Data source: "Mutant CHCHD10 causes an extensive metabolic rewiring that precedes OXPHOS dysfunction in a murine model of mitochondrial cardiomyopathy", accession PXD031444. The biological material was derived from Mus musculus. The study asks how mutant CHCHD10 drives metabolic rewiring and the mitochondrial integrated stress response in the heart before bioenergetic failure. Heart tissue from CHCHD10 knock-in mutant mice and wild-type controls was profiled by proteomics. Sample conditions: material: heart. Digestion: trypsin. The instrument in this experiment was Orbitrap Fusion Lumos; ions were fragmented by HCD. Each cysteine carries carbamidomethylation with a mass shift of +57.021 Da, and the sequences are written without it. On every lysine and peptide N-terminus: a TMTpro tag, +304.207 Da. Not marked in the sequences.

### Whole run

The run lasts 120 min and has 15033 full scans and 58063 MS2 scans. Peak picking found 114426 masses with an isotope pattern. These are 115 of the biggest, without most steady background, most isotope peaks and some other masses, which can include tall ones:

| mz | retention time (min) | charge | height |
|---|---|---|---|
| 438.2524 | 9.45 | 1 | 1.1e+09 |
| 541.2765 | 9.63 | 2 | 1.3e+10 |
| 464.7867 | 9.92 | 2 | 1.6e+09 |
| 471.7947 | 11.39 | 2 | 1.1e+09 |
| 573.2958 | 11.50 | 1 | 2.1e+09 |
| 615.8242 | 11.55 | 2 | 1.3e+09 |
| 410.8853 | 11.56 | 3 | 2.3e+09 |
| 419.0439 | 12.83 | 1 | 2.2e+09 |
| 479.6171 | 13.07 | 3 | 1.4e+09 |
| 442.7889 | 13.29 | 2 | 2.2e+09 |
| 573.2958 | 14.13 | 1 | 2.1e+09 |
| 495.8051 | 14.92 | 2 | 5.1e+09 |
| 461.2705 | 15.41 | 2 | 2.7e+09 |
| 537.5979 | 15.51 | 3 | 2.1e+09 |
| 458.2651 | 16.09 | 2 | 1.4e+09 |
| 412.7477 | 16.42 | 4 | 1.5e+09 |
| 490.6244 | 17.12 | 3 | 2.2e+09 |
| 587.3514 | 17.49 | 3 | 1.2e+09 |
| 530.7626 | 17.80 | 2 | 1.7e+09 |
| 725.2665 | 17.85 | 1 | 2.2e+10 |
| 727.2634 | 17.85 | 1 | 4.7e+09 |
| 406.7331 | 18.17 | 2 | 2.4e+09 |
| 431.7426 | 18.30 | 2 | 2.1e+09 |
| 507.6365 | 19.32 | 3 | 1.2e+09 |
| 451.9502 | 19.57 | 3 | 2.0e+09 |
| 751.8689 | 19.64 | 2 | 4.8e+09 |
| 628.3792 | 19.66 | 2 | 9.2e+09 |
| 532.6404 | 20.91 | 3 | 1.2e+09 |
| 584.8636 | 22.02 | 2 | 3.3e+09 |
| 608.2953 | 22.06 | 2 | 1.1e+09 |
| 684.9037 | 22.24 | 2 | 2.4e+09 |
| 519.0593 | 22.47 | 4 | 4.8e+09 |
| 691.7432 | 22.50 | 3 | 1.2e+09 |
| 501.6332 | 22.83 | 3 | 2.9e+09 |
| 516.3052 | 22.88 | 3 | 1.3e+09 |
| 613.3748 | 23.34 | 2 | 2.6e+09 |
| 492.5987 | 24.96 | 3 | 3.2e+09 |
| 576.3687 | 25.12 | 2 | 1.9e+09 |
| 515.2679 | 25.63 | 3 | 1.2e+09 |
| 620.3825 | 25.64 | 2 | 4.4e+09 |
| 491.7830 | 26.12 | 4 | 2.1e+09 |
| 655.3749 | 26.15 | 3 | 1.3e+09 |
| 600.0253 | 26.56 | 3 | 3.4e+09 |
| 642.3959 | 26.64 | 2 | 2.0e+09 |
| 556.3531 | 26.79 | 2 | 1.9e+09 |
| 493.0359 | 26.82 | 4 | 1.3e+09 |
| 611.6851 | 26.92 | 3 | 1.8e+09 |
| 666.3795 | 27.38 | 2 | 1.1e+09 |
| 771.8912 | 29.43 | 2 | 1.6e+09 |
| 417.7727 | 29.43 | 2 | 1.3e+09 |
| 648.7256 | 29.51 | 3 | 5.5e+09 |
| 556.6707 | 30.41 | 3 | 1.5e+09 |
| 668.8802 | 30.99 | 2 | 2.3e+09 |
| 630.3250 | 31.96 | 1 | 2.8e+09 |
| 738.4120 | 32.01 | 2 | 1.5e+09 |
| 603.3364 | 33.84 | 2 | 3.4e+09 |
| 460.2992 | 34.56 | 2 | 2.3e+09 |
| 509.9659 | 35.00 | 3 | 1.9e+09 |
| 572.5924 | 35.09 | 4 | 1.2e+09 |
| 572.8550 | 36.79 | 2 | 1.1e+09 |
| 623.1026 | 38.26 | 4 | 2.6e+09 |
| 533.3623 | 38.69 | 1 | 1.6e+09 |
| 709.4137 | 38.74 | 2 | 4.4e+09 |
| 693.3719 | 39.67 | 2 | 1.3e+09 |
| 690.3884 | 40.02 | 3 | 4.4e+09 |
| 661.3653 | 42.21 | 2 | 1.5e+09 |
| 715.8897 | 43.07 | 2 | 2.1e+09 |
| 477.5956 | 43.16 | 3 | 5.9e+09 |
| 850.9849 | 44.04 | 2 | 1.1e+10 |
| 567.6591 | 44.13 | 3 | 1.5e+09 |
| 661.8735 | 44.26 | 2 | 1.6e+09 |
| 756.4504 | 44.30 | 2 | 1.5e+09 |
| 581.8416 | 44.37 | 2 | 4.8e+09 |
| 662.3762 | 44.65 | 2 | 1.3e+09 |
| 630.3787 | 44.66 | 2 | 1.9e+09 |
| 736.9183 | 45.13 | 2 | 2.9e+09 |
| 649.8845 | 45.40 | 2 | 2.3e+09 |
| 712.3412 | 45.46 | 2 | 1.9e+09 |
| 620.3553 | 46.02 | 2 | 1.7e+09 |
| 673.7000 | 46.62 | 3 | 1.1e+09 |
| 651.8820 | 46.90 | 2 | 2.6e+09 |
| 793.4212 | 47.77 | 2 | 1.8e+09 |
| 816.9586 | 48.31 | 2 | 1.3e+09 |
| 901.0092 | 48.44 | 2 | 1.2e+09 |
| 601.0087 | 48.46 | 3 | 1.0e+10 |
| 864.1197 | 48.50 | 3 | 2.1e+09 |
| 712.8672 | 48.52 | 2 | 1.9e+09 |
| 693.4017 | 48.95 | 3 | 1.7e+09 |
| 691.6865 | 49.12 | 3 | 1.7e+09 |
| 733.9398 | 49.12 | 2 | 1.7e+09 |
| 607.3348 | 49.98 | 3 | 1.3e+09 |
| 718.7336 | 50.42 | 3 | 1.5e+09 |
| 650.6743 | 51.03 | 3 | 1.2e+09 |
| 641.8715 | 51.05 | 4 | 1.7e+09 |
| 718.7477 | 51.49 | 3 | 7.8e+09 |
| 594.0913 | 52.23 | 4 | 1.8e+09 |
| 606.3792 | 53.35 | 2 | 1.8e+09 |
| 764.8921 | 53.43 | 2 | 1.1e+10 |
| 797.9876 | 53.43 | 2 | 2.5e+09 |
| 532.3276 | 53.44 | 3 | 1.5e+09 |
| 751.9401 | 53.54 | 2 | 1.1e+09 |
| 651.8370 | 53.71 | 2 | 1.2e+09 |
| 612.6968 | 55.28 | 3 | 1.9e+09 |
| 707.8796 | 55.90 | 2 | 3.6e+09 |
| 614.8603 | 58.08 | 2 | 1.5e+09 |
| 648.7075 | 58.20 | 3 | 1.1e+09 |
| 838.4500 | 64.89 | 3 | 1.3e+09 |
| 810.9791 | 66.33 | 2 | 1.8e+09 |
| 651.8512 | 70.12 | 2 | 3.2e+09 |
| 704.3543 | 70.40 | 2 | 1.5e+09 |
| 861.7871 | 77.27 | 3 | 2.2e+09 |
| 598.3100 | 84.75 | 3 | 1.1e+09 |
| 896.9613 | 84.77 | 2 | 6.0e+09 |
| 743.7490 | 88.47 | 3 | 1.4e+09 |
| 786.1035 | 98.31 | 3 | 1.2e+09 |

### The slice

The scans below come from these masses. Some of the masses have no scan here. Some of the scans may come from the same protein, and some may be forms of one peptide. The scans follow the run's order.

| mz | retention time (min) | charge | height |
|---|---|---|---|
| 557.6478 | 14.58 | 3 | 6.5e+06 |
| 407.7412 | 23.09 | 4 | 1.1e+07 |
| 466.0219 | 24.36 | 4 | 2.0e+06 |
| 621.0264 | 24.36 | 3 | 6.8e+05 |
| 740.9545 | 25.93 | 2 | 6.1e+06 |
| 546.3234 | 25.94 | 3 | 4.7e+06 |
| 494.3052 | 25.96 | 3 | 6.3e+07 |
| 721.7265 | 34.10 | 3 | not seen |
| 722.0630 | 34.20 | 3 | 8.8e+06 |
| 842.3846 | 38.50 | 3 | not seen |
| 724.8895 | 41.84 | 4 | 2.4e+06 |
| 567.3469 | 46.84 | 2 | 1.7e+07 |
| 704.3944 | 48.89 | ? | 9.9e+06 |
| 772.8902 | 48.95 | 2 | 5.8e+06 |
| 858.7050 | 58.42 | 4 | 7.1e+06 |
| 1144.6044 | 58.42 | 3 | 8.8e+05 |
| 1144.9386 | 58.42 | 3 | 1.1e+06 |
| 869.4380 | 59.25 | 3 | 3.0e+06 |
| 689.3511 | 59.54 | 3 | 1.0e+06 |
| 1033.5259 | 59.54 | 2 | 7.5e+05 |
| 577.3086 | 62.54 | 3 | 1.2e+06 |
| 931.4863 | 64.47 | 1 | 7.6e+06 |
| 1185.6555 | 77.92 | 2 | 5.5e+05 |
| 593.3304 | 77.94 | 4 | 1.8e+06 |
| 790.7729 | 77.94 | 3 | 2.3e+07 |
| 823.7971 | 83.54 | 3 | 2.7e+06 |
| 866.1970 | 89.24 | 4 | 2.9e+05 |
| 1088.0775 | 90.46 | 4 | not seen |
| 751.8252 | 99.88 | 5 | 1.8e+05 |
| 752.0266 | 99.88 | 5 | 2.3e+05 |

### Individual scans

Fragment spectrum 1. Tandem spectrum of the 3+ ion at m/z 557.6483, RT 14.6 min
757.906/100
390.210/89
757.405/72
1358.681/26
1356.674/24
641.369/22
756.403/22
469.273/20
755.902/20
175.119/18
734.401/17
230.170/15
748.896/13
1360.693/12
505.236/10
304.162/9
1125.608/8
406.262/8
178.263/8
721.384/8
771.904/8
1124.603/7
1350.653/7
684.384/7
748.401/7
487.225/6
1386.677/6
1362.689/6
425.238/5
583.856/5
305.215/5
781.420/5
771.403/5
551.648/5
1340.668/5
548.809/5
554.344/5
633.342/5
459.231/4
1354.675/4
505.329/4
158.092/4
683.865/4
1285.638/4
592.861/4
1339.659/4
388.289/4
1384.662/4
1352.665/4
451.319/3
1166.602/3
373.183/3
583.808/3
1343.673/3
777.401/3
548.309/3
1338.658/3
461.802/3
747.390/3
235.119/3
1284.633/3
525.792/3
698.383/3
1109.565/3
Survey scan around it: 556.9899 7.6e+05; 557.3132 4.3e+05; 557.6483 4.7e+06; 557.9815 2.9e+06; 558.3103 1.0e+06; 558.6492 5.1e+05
Fragment annotation: 158.092 [y1-NH3+], 175.119 [y1+], 304.162 [y2+], 305.215 [cleaved tag], 469.273 [y5++], 487.225 [y4-H2O+], 505.236 [y4+], 505.329 [b2+], 551.648 [precursor-H2O+++], 583.808 [y7++], 583.856 [b5++], 734.401 [b4+], 1166.602 [y7+]
Leading candidate: VTNDKSNER (prob. 90%); or TVNDKSNER (prob. 5%)
These differ by one swap of neighbours.

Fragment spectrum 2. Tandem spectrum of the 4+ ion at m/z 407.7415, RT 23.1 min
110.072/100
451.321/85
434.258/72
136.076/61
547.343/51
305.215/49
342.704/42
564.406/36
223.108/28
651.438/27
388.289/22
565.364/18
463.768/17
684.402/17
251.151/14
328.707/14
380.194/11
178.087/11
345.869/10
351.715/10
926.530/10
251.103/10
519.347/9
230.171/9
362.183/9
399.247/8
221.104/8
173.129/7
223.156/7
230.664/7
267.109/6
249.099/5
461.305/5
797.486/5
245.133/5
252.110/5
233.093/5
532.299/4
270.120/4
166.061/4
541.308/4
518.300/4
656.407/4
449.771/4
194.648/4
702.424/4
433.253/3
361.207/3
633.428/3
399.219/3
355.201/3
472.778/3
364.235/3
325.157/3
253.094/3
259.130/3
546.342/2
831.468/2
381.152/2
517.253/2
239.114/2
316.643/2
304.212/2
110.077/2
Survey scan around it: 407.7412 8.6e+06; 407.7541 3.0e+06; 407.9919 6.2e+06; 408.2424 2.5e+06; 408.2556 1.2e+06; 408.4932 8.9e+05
Fragment annotation: 110.072 [imm H], 223.156 [int IH-CO], 239.114 [int EH-CO], 249.099 [int EH-H2O], 251.151 [int IH], 252.110 [int HN], 267.109 [int EH], 305.215 [cleaved tag], 342.704 [b3++], 351.715 [y3++], 355.201 [b6+++], 361.207 [y6+++], 362.183 [int HLE-H2O], 364.235 [int IHL], 380.194 [int HLE], 381.152 [int EHN], 399.247 [b4++], 434.258 [b1+], 451.321 [y1+], 463.768 [b5++], 472.778 [y5++], 517.253 [int HLEH], 519.347 [a2+], 532.299 [b6++], 541.308 [y6++], 547.343 [b2+], 565.364 [y2+], 656.407 [a3+], 684.402 [b3+], 702.424 [y3+], 797.486 [b4+], 831.468 [y4+], 926.530 [b5+]
Leading candidate: EIHLEHNK (prob. 99%)

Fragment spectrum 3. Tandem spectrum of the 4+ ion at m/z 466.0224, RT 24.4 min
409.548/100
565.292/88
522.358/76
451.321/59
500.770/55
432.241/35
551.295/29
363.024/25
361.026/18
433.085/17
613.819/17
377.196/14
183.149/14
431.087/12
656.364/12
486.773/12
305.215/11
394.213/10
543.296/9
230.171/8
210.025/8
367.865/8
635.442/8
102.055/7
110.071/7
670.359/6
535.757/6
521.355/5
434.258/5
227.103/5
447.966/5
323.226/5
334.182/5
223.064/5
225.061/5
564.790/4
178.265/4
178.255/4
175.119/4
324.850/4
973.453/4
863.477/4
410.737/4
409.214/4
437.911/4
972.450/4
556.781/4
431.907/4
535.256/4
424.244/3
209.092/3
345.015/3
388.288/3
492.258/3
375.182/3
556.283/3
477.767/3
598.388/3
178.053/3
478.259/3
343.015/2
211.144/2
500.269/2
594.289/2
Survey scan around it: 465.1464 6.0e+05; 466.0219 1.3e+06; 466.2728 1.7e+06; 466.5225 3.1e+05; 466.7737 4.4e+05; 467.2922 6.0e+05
Fragment annotation: 102.055 [imm E], 110.071 [imm H], 183.149 [int PL-CO], 209.092 [int EP-H2O], 211.144 [int PL], 227.103 [int EP], 305.215 [cleaved tag], 334.182 [b5+++], 377.196 [b6+++], 409.548 [b7+++], 432.241 [b4++], 434.258 [b1+], 451.321 [y1+], 492.258 [b5-NH3++], 500.770 [b5++], 522.358 [y2+], 556.283 [b6-H2O++], 556.781 [b6-NH3++], 565.292 [b6++], 594.289 [b2+], 613.819 [b7++], 635.442 [y3+], 670.359 [b8++], 863.477 [b4+]
Leading candidate: ECIRHEPLAK (prob. 99%)

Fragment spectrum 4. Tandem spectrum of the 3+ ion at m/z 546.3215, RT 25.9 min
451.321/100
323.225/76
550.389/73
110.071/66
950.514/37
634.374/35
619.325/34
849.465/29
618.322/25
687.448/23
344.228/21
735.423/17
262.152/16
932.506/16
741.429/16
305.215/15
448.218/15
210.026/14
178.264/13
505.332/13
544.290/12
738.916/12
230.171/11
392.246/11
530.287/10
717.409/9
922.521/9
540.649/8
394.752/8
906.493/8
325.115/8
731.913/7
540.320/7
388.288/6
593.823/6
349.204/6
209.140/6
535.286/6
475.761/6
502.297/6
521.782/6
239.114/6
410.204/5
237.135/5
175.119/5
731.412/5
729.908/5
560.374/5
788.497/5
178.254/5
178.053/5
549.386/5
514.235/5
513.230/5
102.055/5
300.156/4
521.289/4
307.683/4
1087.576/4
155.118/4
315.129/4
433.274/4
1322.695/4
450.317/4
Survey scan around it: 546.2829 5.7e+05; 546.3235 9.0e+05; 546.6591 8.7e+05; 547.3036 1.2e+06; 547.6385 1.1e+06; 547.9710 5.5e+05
Fragment annotation: 102.055 [imm E], 110.071 [imm H], 209.140 [int HV-CO], 237.135 [int HV], 239.114 [int TH], 305.215 [cleaved tag], 344.228 [y3++], 392.246 [b1+], 394.752 [y4++], 451.321 [y1+], 502.297 [y6++], 505.332 [b2+], 535.286 [b7-H2O++], 540.320 [precursor-H2O+++], 540.649 [precursor-NH3+++], 544.290 [b7++], 550.389 [y2+], 593.823 [b8++], 634.374 [b3+], 687.448 [y3+], 717.409 [b4-H2O+], 735.423 [b4+], 788.497 [y4+], 849.465 [b5+], 922.521 [a6+], 932.506 [b6-H2O+], 950.514 [b6+], 1087.576 [b7+]
Leading candidate: SLETNTHVK (prob. 99%)

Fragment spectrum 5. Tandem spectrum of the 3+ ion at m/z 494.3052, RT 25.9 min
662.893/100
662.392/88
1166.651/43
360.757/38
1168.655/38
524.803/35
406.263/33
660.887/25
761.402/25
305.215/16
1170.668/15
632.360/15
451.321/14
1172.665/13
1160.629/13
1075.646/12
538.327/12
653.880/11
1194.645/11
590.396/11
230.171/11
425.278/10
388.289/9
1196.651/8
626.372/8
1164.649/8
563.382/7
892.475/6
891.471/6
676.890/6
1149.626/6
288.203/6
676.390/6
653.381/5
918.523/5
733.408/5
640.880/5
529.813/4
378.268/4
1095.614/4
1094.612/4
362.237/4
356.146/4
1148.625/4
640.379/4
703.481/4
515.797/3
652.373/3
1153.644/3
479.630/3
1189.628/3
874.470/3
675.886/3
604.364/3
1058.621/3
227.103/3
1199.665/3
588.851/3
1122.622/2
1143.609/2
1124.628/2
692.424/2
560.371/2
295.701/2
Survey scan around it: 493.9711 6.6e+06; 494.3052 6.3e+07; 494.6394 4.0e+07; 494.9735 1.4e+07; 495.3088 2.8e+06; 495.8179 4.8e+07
Fragment annotation: 295.701 [y2-NH3++], 305.215 [cleaved tag], 356.146 [int PEE], 360.757 [y3++], 378.268 [a1+], 406.263 [b1+], 425.278 [y4++], 451.321 [y1+], 515.797 [b6++], 529.813 [y6-NH3++], 538.327 [y6++], 590.396 [y2-NH3+], 604.364 [a3+], 632.360 [b3+], 703.481 [y3-NH3+], 733.408 [a4+], 761.402 [b4+], 1058.621 [y6-NH3+], 1075.646 [y6+]
Leading candidate: TPEEIRK (prob. 95%)

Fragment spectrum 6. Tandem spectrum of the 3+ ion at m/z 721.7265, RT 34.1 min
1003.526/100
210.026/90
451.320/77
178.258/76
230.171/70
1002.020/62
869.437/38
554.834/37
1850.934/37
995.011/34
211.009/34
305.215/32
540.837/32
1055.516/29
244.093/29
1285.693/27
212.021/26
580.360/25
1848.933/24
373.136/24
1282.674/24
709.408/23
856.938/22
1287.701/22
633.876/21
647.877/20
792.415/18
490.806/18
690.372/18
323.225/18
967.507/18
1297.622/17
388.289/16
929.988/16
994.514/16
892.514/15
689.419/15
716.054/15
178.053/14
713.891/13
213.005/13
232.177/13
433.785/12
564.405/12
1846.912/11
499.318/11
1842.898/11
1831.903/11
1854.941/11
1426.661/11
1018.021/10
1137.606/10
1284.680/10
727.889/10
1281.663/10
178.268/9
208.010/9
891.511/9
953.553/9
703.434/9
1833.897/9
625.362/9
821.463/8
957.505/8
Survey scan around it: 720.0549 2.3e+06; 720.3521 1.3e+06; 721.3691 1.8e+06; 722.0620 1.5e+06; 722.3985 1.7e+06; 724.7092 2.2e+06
Fragment annotation: 305.215 [cleaved tag], 433.785 [b2++], 451.320 [y1+], 490.806 [b3++], 554.834 [b4++], 580.360 [y2+], 647.877 [b5++], 709.408 [y3+], 716.054 [precursor-NH3+++], 727.889 [b6++], 792.415 [b7++], 856.938 [b8++], 869.437 [y4+], 1055.516 [y5+], 1297.622 [y7+], 1426.661 [y8+]
Leading candidate: KENQWCEEK (prob. 99%)

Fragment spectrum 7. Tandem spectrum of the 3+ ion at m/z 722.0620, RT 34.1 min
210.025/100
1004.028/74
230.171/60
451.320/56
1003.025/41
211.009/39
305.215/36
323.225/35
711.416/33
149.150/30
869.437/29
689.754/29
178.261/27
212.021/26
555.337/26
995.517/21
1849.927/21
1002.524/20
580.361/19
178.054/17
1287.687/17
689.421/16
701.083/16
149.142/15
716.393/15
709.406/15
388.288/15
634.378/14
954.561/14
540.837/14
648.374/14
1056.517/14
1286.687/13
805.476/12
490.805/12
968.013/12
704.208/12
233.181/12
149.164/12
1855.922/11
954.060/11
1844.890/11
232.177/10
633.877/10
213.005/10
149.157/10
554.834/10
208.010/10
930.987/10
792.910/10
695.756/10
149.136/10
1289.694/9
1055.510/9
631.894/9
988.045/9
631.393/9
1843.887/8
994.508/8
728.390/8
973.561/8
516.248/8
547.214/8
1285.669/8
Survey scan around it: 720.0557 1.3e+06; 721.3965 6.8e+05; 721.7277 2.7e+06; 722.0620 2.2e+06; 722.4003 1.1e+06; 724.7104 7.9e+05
Fragment annotation: 305.215 [cleaved tag], 451.320 [y1+], 490.805 [b3++], 554.834 [b4++], 555.337 [b4++ isotope], 580.361 [y2+], 709.406 [y3+], 869.437 [y4+], 1055.510 [y5+], 1056.517 [y5+ isotope]
Leading candidate: KENQWCEEK at M+1 (prob. 75%); or KENQ(deam)WCEEK (prob. 10%)
Either deamidation, or the instrument picked a heavier isotope.

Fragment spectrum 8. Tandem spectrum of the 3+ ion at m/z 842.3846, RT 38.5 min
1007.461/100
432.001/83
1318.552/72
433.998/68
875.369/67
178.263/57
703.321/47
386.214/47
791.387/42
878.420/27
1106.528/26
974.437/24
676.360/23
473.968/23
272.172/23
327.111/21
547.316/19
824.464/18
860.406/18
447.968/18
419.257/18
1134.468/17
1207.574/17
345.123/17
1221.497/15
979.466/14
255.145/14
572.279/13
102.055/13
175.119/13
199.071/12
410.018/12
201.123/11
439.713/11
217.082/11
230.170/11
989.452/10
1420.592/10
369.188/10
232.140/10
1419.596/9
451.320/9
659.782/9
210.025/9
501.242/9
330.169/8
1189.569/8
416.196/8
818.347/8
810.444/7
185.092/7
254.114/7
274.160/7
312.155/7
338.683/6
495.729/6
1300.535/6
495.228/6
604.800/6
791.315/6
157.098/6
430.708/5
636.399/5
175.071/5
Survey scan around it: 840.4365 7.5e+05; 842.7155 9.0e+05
Fragment annotation: 102.055 [imm E], 157.098 [int VG], 175.119 [y1+], 185.092 [int PS], 199.071 [int SE-H2O], 201.123 [int VT], 217.082 [int SE], 255.145 [y2-NH3+], 272.172 [y2+], 327.111 [int PSC-H2O], 345.123 [int PSC], 369.188 [y3-NH3+], 386.214 [y3+], 419.257 [b1+], 501.242 [y4+], 547.316 [b2+], 572.279 [y5+], 659.782 [y12++], 676.360 [b3+], 703.321 [y6+], 791.387 [b4+], 818.347 [y7+], 860.406 [b5-H2O+], 875.369 [y8+], 878.420 [b5+], 974.437 [y9+], 979.466 [a6+], 989.452 [b6-H2O+], 1007.461 [b6+], 1106.528 [b7+], 1134.468 [y10+], 1189.569 [b8-H2O+], 1207.574 [b8+], 1221.497 [y11+], 1300.535 [y12-H2O+], 1318.552 [y12+], 1419.596 [y13+], 1420.592 [y13+ isotope]
Leading candidate: NQEDSEVTPSCVGDMADNPR (prob. 90%)

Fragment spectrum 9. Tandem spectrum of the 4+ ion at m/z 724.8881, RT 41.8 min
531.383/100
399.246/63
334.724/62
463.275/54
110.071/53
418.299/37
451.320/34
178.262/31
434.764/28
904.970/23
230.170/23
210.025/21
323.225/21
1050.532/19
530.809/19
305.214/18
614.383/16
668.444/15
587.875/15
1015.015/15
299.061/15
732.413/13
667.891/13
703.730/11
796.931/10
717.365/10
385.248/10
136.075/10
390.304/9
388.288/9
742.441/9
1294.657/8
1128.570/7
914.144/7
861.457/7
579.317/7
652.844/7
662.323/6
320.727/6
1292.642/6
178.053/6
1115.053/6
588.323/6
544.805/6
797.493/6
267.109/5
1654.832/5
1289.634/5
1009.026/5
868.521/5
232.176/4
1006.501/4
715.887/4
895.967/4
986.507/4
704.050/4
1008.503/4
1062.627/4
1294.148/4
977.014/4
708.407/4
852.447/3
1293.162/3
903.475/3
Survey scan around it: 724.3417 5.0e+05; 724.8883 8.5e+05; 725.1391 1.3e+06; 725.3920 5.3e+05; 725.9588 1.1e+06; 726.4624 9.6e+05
Fragment annotation: 110.071 [imm H], 136.075 [imm Y], 267.109 [int HE], 305.214 [cleaved tag], 334.724 [b3++], 390.304 [a1+], 399.246 [b4++], 418.299 [b1+], 434.764 [b5++], 451.320 [y1+], 463.275 [b6++], 531.383 [b2+], 544.805 [b7++], 579.317 [b8-H2O++], 587.875 [y4++], 588.323 [b8++], 614.383 [y2+], 652.844 [b9++], 667.891 [y5++], 668.444 [b3+], 717.365 [b10++], 732.413 [y6++], 742.441 [y3+], 796.931 [y7++], 852.447 [y8-H2O++], 861.457 [y8++], 868.521 [b5+], 895.967 [y9-H2O++], 904.970 [y9++], 986.507 [y10++], 1006.501 [y11-NH3++], 1015.015 [y11++], 1050.532 [y12++], 1115.053 [y13++]
Leading candidate: IIHEAGYSEEECKQYK (prob. 99%)

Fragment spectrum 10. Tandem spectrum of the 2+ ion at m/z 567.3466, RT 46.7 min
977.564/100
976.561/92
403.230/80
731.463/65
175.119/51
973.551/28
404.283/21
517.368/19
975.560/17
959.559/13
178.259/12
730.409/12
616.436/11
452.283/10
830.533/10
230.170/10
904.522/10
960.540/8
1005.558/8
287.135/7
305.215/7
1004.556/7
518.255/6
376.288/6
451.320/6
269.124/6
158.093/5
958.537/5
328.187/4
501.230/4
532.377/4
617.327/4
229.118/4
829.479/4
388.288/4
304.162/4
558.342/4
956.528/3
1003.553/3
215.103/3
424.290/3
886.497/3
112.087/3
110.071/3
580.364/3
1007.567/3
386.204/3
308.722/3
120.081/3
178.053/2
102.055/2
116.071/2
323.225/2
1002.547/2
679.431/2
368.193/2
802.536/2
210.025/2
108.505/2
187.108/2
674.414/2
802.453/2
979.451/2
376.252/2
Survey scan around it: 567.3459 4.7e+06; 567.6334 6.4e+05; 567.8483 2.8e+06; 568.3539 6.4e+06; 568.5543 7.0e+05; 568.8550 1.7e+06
Fragment annotation: 102.055 [imm E], 112.087 [imm R-NH3], 158.093 [y1-NH3+], 175.119 [y1+], 187.108 [int VD-CO], 215.103 [int VD], 229.118 [int VE], 287.135 [y2-NH3+], 304.162 [y2+], 305.215 [cleaved tag], 328.187 [int LVD], 376.288 [a1+], 386.204 [y3-NH3+], 403.230 [y3+], 404.283 [b1+], 501.230 [y4-NH3+], 517.368 [b2+], 518.255 [y4+], 558.342 [precursor-H2O++], 616.436 [b3+], 617.327 [y5+], 730.409 [y6+], 731.463 [b4+], 802.536 [a5+], 830.533 [b5+]
Leading candidate: VLVDVER (prob. 99%)

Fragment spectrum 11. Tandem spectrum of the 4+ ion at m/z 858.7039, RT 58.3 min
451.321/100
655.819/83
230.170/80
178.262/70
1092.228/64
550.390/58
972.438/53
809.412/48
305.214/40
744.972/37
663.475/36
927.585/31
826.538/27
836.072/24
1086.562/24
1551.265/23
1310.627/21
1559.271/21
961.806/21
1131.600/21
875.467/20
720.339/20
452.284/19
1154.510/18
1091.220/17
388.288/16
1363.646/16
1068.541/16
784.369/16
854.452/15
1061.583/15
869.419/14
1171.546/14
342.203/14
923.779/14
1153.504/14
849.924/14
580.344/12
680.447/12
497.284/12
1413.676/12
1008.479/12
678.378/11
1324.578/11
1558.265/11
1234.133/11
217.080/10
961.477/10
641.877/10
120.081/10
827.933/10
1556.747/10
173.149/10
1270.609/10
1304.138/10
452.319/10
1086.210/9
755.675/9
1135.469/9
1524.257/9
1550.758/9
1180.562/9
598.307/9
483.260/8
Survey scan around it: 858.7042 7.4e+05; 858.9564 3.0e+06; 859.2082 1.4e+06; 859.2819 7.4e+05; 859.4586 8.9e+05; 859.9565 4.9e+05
Fragment annotation: 120.081 [imm F], 305.214 [cleaved tag], 451.321 [y1+], 452.284 [b1+], 483.260 [b5++], 550.390 [y2+], 580.344 [b2+], 598.307 [b7++], 655.819 [b8++], 663.475 [y3+], 680.447 [y6++], 720.339 [b9++], 744.972 [y7++], 784.369 [b10++], 809.412 [b4+], 826.538 [y4+], 854.452 [precursor-NH3++++], 869.419 [b16+++], 923.779 [b17+++], 927.585 [y5+], 961.477 [b18+++], 961.806 [b18+++ isotope], 972.438 [b13++], 1061.583 [y12++], 1310.627 [b8+]
Leading candidate: FQNDRTEDEQFNDEKTYLVK (prob. 99%)

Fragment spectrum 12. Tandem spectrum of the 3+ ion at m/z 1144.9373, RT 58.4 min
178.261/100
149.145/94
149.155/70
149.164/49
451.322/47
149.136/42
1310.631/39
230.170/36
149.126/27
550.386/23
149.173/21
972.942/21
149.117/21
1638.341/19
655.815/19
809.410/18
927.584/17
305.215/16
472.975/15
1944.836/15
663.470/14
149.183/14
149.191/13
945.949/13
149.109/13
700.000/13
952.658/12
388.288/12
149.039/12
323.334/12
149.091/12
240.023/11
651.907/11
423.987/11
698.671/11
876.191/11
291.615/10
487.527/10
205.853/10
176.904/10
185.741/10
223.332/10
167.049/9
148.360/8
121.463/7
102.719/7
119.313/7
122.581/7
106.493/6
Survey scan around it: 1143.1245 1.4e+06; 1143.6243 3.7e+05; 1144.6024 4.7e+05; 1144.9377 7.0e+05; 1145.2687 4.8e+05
Fragment annotation: 305.215 [cleaved tag], 451.322 [y1+], 550.386 [y2+], 655.815 [b8++], 663.470 [y3+], 809.410 [b4+], 927.584 [y5+], 1310.631 [b8+]
Leading candidate: FQNDRTEDEQFNDEKTYLVK at M+1 (prob. 75%); or FQNDRTEDEQFN(deam)DEKTYLVK (prob. 10%); or none of these (prob. 15%)
Either deamidation, or the instrument picked a heavier isotope.

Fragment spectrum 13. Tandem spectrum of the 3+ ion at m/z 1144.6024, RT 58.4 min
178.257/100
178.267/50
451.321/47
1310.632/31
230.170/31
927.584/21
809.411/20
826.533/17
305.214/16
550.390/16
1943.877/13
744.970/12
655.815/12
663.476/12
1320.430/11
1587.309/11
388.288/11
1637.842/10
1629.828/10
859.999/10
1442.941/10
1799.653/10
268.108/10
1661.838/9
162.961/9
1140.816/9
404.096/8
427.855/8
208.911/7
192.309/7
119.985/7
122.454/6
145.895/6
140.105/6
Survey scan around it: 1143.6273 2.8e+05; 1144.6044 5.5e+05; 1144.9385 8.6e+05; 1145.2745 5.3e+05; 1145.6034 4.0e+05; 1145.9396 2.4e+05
Same neutral mass as scan 11, in a different charge state and at about the same time. Shared peaks include scan 11's b8+, b8++, y1+, y2+, y3+, y4+, y5+ and y7++.
Fragment annotation: 305.214 [cleaved tag], 451.321 [y1+], 550.390 [y2+], 655.815 [b8++], 663.476 [y3+], 744.970 [y7++], 809.411 [b4+], 826.533 [y4+], 927.584 [y5+], 1310.632 [b8+], 1943.877 [b13+]
Leading candidate: FQNDRTEDEQFNDEKTYLVK (prob. 90%)

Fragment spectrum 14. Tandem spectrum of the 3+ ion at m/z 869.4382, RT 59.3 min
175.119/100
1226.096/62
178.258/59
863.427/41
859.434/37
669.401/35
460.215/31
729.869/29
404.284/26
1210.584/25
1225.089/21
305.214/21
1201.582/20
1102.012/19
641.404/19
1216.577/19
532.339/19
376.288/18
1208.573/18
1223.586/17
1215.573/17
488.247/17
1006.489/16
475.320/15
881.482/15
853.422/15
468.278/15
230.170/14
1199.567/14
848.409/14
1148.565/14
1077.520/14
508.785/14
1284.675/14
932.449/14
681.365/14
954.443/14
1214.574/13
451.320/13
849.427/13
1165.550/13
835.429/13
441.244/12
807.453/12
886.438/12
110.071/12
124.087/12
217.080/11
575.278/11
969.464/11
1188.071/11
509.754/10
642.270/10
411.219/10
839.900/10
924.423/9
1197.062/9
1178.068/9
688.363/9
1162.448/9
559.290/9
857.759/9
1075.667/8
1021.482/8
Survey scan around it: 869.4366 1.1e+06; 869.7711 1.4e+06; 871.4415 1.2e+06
Fragment annotation: -
Leading candidate: unidentified

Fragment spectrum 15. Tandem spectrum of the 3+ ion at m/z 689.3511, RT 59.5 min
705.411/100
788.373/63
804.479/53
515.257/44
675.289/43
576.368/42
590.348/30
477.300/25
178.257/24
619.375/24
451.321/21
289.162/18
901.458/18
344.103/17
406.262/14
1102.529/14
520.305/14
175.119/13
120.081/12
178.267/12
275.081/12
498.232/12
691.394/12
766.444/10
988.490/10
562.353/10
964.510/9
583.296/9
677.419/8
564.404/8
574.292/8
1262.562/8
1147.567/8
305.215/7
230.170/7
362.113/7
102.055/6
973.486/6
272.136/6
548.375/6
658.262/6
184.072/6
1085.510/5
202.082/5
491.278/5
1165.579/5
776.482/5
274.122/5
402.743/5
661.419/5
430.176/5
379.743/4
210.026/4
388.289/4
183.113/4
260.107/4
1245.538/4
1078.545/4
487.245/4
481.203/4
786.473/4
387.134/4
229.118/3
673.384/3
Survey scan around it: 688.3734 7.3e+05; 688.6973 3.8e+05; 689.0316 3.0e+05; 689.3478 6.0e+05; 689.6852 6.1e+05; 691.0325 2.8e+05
Fragment annotation: 102.055 [imm E], 175.119 [y1+], 184.072 [int NS-H2O], 202.082 [int NS], 229.118 [int VE], 260.107 [int VC], 272.136 [y2-NH3+], 274.122 [int LC], 275.081 [int CN], 289.162 [y2+], 305.215 [cleaved tag], 344.103 [int CNS-H2O], 362.113 [int CNS], 387.134 [int CPE], 406.262 [b1+], 477.300 [b2+], 498.232 [y4-NH3+], 515.257 [y4+], 548.375 [a3+], 576.368 [b3+], 658.262 [y5-NH3+], 675.289 [y5+], 677.419 [a4+], 705.411 [b4+], 776.482 [a5+], 786.473 [b5-H2O+], 788.373 [y6+], 804.479 [b5+], 901.458 [y7+], 964.510 [b6+], 988.490 [y8+], 1078.545 [b7+], 1085.510 [y9-NH3+], 1102.529 [y9+], 1147.567 [b8-H2O+], 1165.579 [b8+], 1245.538 [y10-NH3+], 1262.562 [y10+]
Leading candidate: TAVEVCNSILCPENR (prob. 99%)

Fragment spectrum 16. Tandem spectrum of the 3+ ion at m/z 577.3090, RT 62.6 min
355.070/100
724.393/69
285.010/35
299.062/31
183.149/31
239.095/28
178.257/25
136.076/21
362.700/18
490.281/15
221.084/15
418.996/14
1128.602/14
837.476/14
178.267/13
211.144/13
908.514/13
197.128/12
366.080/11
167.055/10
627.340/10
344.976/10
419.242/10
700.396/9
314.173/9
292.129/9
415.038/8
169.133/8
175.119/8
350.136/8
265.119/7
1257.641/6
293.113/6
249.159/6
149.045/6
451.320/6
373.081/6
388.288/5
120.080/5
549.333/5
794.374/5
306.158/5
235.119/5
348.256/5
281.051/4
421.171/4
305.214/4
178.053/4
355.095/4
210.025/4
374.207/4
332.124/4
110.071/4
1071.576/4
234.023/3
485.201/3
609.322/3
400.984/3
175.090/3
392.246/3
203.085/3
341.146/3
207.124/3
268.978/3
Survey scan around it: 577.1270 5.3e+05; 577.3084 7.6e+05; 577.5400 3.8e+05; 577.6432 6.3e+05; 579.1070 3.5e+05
Fragment annotation: -
Leading candidate: unknown

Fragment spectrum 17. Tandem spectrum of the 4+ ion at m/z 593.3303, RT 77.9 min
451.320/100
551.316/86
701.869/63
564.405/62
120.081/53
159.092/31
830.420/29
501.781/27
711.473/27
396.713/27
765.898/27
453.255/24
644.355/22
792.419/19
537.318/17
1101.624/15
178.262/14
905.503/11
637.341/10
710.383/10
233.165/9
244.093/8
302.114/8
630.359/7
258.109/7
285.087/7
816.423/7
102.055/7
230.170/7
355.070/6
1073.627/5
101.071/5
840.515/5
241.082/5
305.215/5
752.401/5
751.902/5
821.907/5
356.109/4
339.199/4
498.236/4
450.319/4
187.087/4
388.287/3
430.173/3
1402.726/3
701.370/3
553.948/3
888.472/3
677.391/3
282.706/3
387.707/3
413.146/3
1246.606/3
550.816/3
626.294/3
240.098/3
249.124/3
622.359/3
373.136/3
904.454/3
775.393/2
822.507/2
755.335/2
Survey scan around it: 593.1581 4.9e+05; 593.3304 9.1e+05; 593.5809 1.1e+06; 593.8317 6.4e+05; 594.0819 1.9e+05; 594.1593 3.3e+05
Fragment annotation: 101.071 [imm Q], 102.055 [imm E], 120.081 [imm F], 159.092 [imm W], 240.098 [int QE-H2O], 244.093 [int DQ], 258.109 [int QE], 282.706 [y2++], 302.114 [int WD], 305.215 [cleaved tag], 339.199 [b3++], 373.136 [int DQE], 387.707 [b4-H2O++], 396.713 [b4++], 430.173 [int WDQ], 451.320 [y1+], 453.255 [b5++], 498.236 [int PVWD], 501.781 [b6++], 551.316 [b7++], 564.405 [y2+], 626.294 [int PVWDQ], 644.355 [b8++], 677.391 [b3+], 701.869 [b9++], 711.473 [y3+], 755.335 [int PVWDQE], 765.898 [b10++], 775.393 [b4-NH3+], 792.419 [b4+], 821.907 [b11-NH3++], 822.507 [y4-H2O+], 830.420 [b11++], 840.515 [y4+], 888.472 [b5-NH3+], 905.503 [b5+], 1073.627 [a7+], 1101.624 [b7+], 1402.726 [b9+]
Leading candidate: RTDDIPVWDQEFLK (prob. 99%)

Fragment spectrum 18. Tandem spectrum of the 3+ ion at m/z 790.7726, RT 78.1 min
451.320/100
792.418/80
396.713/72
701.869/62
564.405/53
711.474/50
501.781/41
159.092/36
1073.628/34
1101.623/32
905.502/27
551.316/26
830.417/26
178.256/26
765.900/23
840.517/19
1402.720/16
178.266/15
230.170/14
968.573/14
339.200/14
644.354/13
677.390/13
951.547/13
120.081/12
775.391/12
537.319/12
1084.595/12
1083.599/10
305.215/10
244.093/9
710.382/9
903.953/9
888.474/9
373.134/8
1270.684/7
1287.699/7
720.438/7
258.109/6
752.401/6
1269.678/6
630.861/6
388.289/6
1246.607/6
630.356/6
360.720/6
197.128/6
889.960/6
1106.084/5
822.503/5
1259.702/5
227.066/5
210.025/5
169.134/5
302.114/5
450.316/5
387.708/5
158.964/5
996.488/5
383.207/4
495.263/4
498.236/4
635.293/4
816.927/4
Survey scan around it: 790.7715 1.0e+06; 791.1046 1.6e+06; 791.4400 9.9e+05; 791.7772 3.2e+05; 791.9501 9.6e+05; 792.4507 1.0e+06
Same neutral mass as scan 17, in a different charge state and at about the same time. Shared peaks include scan 17's b9+, b9++, b10++, b11++, y1+, y2+, y3+ and y4+.
Fragment annotation: 120.081 [imm F], 159.092 [imm W], 169.134 [int PV-CO], 197.128 [int PV], 244.093 [int DQ], 258.109 [int QE], 302.114 [int WD], 305.215 [cleaved tag], 339.200 [b3++], 373.134 [int DQE], 383.207 [int PVW], 387.708 [b4-H2O++], 396.713 [b4++], 451.320 [y1+], 498.236 [int PVWD], 501.781 [b6++], 551.316 [b7++], 564.405 [y2+], 644.354 [b8++], 677.390 [b3+], 701.869 [b9++], 711.474 [y3+], 765.900 [b10++], 775.391 [b4-NH3+], 792.418 [b4+], 822.503 [y4-H2O+], 830.417 [b11++], 840.517 [y4+], 888.474 [b5-NH3+], 903.953 [b12++], 905.502 [b5+], 951.547 [y5-NH3+], 968.573 [y5+], 1073.628 [a7+], 1083.599 [y6+], 1084.595 [b7-NH3+], 1101.623 [b7+], 1259.702 [a8+], 1269.678 [y7+], 1270.684 [b8-NH3+], 1287.699 [b8+], 1402.720 [b9+]
Leading candidate: RTDDIPVWDQEFLK (prob. 99%)

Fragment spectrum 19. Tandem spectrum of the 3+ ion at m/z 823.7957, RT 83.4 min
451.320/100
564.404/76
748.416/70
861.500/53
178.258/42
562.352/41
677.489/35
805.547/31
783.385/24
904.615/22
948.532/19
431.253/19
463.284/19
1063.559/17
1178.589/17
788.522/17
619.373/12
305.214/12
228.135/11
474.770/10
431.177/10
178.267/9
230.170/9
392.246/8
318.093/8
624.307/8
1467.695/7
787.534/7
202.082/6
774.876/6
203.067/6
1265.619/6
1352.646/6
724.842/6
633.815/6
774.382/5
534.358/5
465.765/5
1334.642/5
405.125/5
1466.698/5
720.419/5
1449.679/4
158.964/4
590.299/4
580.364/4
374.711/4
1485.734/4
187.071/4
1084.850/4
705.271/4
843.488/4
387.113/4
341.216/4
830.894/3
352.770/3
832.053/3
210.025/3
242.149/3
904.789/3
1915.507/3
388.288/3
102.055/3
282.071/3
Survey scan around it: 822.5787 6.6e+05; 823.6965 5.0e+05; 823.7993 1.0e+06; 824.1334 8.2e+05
Fragment annotation: 102.055 [imm E], 187.071 [int GE], 202.082 [int SN], 203.067 [int SD], 228.135 [int VQ], 242.149 [int QL], 305.214 [cleaved tag], 318.093 [int SDD], 341.216 [int VQL], 392.246 [b1+], 405.125 [int SDDS], 431.177 [int LSDD], 451.320 [y1+], 463.284 [b2+], 534.358 [a3+], 562.352 [b3+], 564.404 [y2+], 619.373 [b4+], 677.489 [y3+], 720.419 [a5+], 748.416 [b5+], 787.534 [y4-H2O+], 788.522 [y4-NH3+], 805.547 [y4+], 843.488 [b6-H2O+], 861.500 [b6+], 904.615 [y5+], 948.532 [b7+], 1063.559 [b8+], 1178.589 [b9+], 1265.619 [b10+], 1334.642 [b11-H2O+], 1352.646 [b11+], 1449.679 [b12-NH3+], 1466.698 [b12+], 1467.695 [b12+ isotope]
Leading candidate: SAVGELSDDSSNVVQLIK (prob. 99%)

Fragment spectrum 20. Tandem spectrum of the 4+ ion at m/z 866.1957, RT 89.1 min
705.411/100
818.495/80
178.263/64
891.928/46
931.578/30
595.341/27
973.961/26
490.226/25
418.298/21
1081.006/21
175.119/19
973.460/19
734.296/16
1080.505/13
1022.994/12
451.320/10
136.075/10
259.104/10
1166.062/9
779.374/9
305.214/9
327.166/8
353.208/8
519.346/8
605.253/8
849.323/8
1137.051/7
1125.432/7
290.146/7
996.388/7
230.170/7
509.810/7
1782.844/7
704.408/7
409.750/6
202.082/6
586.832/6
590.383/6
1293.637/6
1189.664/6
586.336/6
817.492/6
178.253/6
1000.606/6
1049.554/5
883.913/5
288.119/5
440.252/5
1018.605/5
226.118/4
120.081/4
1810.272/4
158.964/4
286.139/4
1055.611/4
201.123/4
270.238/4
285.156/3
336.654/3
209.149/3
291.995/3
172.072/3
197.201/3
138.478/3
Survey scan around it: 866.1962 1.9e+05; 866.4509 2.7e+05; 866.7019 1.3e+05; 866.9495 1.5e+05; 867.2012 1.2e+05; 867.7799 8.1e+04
Fragment annotation: 120.081 [imm F], 136.075 [imm Y], 172.072 [int NG], 175.119 [y1+], 201.123 [int LS], 202.082 [int SN], 226.118 [int PQ], 259.104 [int SNG], 285.156 [int NGI], 286.139 [int GID], 288.119 [int TAD], 290.146 [y2+], 305.214 [cleaved tag], 418.298 [b1+], 490.226 [y4+], 519.346 [b2+], 590.383 [b3+], 605.253 [y5+], 705.411 [b4+], 734.296 [y6+], 779.374 [y10++], 818.495 [b5+], 849.323 [y7+], 891.928 [y12++], 931.578 [b6+], 973.460 [y13++], 973.961 [y13++ isotope], 996.388 [y8+], 1000.606 [b7-H2O+], 1018.605 [b7+], 1022.994 [y14++], 1049.554 [int PQKEFD], 1080.505 [y15++], 1081.006 [y15++ isotope], 1125.432 [y9+], 1137.051 [y16++], 1189.664 [b9+], 1782.844 [y12+]
Leading candidate: ITADLLSNGIDVYPQKEFDEDAEDR (prob. 99%)

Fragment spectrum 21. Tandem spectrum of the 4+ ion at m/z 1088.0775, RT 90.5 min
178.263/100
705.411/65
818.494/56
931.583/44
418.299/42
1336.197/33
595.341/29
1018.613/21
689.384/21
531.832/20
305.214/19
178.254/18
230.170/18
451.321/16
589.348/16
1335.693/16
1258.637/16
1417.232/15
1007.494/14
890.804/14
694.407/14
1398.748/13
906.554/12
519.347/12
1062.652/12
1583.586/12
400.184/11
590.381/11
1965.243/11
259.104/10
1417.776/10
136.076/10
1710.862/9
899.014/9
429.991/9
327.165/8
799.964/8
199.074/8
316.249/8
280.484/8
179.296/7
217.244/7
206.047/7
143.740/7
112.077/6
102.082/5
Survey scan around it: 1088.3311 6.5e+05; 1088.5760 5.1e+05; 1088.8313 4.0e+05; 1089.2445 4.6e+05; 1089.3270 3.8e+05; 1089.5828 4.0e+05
Compared with scan 20, the neutral mass is about 887.53 Da heavier. The peaks in common include that scan's b1+, b2+, b3+, b4+, b5+, b6+ and b7+. Moved by the same mass, divided by the ion's charge: that scan's y1+ to 1062.652 (y6+ here), y12++ to 1335.693 (y17++ here), y13++ to 1417.232 (y18++ here).
Fragment annotation: 136.076 [imm Y], 259.104 [int SNG], 305.214 [cleaved tag], 400.184 [int NGID], 418.299 [b1+], 451.321 [y1+], 519.347 [b2+], 531.832 [y6++], 589.348 [y7++], 590.381 [b3+], 689.384 [y9++], 694.407 [y3+], 705.411 [b4+], 818.494 [b5+], 890.804 [y17+++], 906.554 [y5+], 931.583 [b6+], 1018.613 [b7+], 1062.652 [y6+], 1335.693 [y17++], 1336.197 [y17++ isotope], 1417.232 [y18++], 1417.776 [b11+]
Leading candidate: ITADLLSNGIDVYPQKEFDEDAEDRLVNEK (prob. 99%)

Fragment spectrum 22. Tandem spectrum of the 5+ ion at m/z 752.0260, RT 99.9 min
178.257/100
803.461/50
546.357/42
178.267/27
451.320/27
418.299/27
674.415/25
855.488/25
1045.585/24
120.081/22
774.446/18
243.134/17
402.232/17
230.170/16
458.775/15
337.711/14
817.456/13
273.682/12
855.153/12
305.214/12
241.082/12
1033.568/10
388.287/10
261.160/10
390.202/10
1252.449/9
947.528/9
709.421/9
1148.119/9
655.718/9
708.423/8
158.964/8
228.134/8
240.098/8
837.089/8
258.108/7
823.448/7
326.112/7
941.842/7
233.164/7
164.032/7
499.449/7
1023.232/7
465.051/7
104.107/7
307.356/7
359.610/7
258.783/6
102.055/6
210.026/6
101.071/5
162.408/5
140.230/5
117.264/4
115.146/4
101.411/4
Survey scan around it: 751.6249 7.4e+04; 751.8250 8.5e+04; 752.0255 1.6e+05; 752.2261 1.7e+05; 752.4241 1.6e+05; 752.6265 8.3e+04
Fragment annotation: 101.071 [imm Q], 102.055 [imm E], 228.134 [int GLG], 305.214 [cleaved tag], 451.320 [y1+], 546.357 [b2+], 674.415 [b3+], 803.461 [b4+], 1045.585 [b6+]
Leading candidate: QLQEELEGLGLSSLPGLQSLGDISDIPLPK at M+1 (prob. 55%); or none of these (prob. 45%)

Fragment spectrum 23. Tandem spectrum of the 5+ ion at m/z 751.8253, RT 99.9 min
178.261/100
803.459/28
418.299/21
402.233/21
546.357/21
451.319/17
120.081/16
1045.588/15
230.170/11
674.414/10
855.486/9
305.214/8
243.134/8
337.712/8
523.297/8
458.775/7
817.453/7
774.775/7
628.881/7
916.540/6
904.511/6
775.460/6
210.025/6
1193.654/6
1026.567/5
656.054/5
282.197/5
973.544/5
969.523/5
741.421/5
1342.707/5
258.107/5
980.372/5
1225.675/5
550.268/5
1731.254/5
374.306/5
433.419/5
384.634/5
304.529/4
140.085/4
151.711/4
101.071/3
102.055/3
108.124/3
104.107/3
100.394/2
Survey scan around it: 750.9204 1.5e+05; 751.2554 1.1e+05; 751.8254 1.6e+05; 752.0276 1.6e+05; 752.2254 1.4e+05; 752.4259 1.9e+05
Fragment annotation: 101.071 [imm Q], 102.055 [imm E], 305.214 [cleaved tag], 451.319 [y1+], 546.357 [b2+], 674.414 [b3+], 775.460 [a4+], 803.459 [b4+], 1045.588 [b6+]
Leading candidate: QLQEELEGLGLSSLPGLQSLGDISDIPLPK (prob. 55%); or none of these (prob. 45%)

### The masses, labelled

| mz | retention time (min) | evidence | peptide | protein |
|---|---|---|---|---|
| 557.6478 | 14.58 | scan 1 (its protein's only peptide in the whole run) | VTNDKSNER | Abca14 (rests on one peptide) |
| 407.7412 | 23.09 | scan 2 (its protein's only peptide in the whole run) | EIHLEHNK | Aspn (rests on one peptide) |
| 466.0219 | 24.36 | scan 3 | ECIRHEPLAK | Cab39 (or a close relative) |
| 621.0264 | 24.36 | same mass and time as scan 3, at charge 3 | ECIRHEPLAK | Cab39 (or a close relative) |
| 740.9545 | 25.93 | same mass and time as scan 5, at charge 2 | TPEEIRK | Skp1 (or a close relative) |
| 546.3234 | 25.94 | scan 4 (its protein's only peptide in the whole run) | SLETNTHVK | Tmod2 (rests on one peptide) |
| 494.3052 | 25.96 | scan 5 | TPEEIRK | Skp1 (or a close relative) |
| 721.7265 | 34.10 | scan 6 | KENQWCEEK | Skp1 |
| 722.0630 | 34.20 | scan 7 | KENQWCEEK at M+1 (uncertain) | Skp1 |
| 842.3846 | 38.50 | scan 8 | NQEDSEVTPSCVGDMADNPR | Septin9 |
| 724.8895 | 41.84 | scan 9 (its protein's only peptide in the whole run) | IIHEAGYSEEECKQYK | Gnai1 (rests on one peptide) |
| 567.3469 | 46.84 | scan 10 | VLVDVER | Snrnp70 |
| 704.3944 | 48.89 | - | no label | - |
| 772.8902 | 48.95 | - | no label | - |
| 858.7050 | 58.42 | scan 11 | FQNDRTEDEQFNDEKTYLVK | Cab39 |
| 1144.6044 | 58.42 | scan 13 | FQNDRTEDEQFNDEKTYLVK | Cab39 |
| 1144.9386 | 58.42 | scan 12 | FQNDRTEDEQFNDEKTYLVK at M+1 (uncertain) | Cab39 |
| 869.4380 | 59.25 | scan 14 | no label | - |
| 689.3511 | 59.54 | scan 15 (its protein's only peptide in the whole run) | TAVEVCNSILCPENR | Tefm (rests on one peptide) |
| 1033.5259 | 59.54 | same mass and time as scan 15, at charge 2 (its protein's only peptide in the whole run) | TAVEVCNSILCPENR | Tefm (rests on one peptide) |
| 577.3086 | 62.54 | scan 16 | no label | - |
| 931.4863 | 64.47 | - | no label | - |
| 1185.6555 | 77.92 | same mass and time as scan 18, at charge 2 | RTDDIPVWDQEFLK | Skp1 |
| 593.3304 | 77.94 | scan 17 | RTDDIPVWDQEFLK | Skp1 |
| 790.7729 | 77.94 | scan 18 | RTDDIPVWDQEFLK | Skp1 |
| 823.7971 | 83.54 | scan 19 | SAVGELSDDSSNVVQLIK | Itgb2 |
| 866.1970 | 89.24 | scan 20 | ITADLLSNGIDVYPQKEFDEDAEDR | Septin9 |
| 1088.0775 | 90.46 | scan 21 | ITADLLSNGIDVYPQKEFDEDAEDRLVNEK | Septin9 |
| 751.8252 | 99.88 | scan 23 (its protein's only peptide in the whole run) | QLQEELEGLGLSSLPGLQSLGDISDIPLPK (uncertain) | Unkl, if the peptide is right (rests on one peptide) |
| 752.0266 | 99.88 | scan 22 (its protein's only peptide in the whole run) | QLQEELEGLGLSSLPGLQSLGDISDIPLPK at M+1 (uncertain) | Unkl, if the peptide is right (rests on one peptide) |

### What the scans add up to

- Scans 3, 11, 12 and 13: 2 peptides of Calcium-binding protein 39 (Cab39, Q06138). These scans cover residues 149-158 and 309-328 of its 341 residues. 1 of the peptides could also come from a close relative.
- Scans 5, 6, 7, 17 and 18: 3 peptides of S-phase kinase-associated protein 1 (Skp1, Q9WTX5). These scans cover residues 81-94, 131-137 and 155-163 of its 163 residues. 1 of the peptides could also come from a close relative.
- Scans 8, 20 and 21: 3 peptides of Septin-9 (Septin9, Q80UG5). These scans cover residues 236-255 and 459-488 of its 583 residues.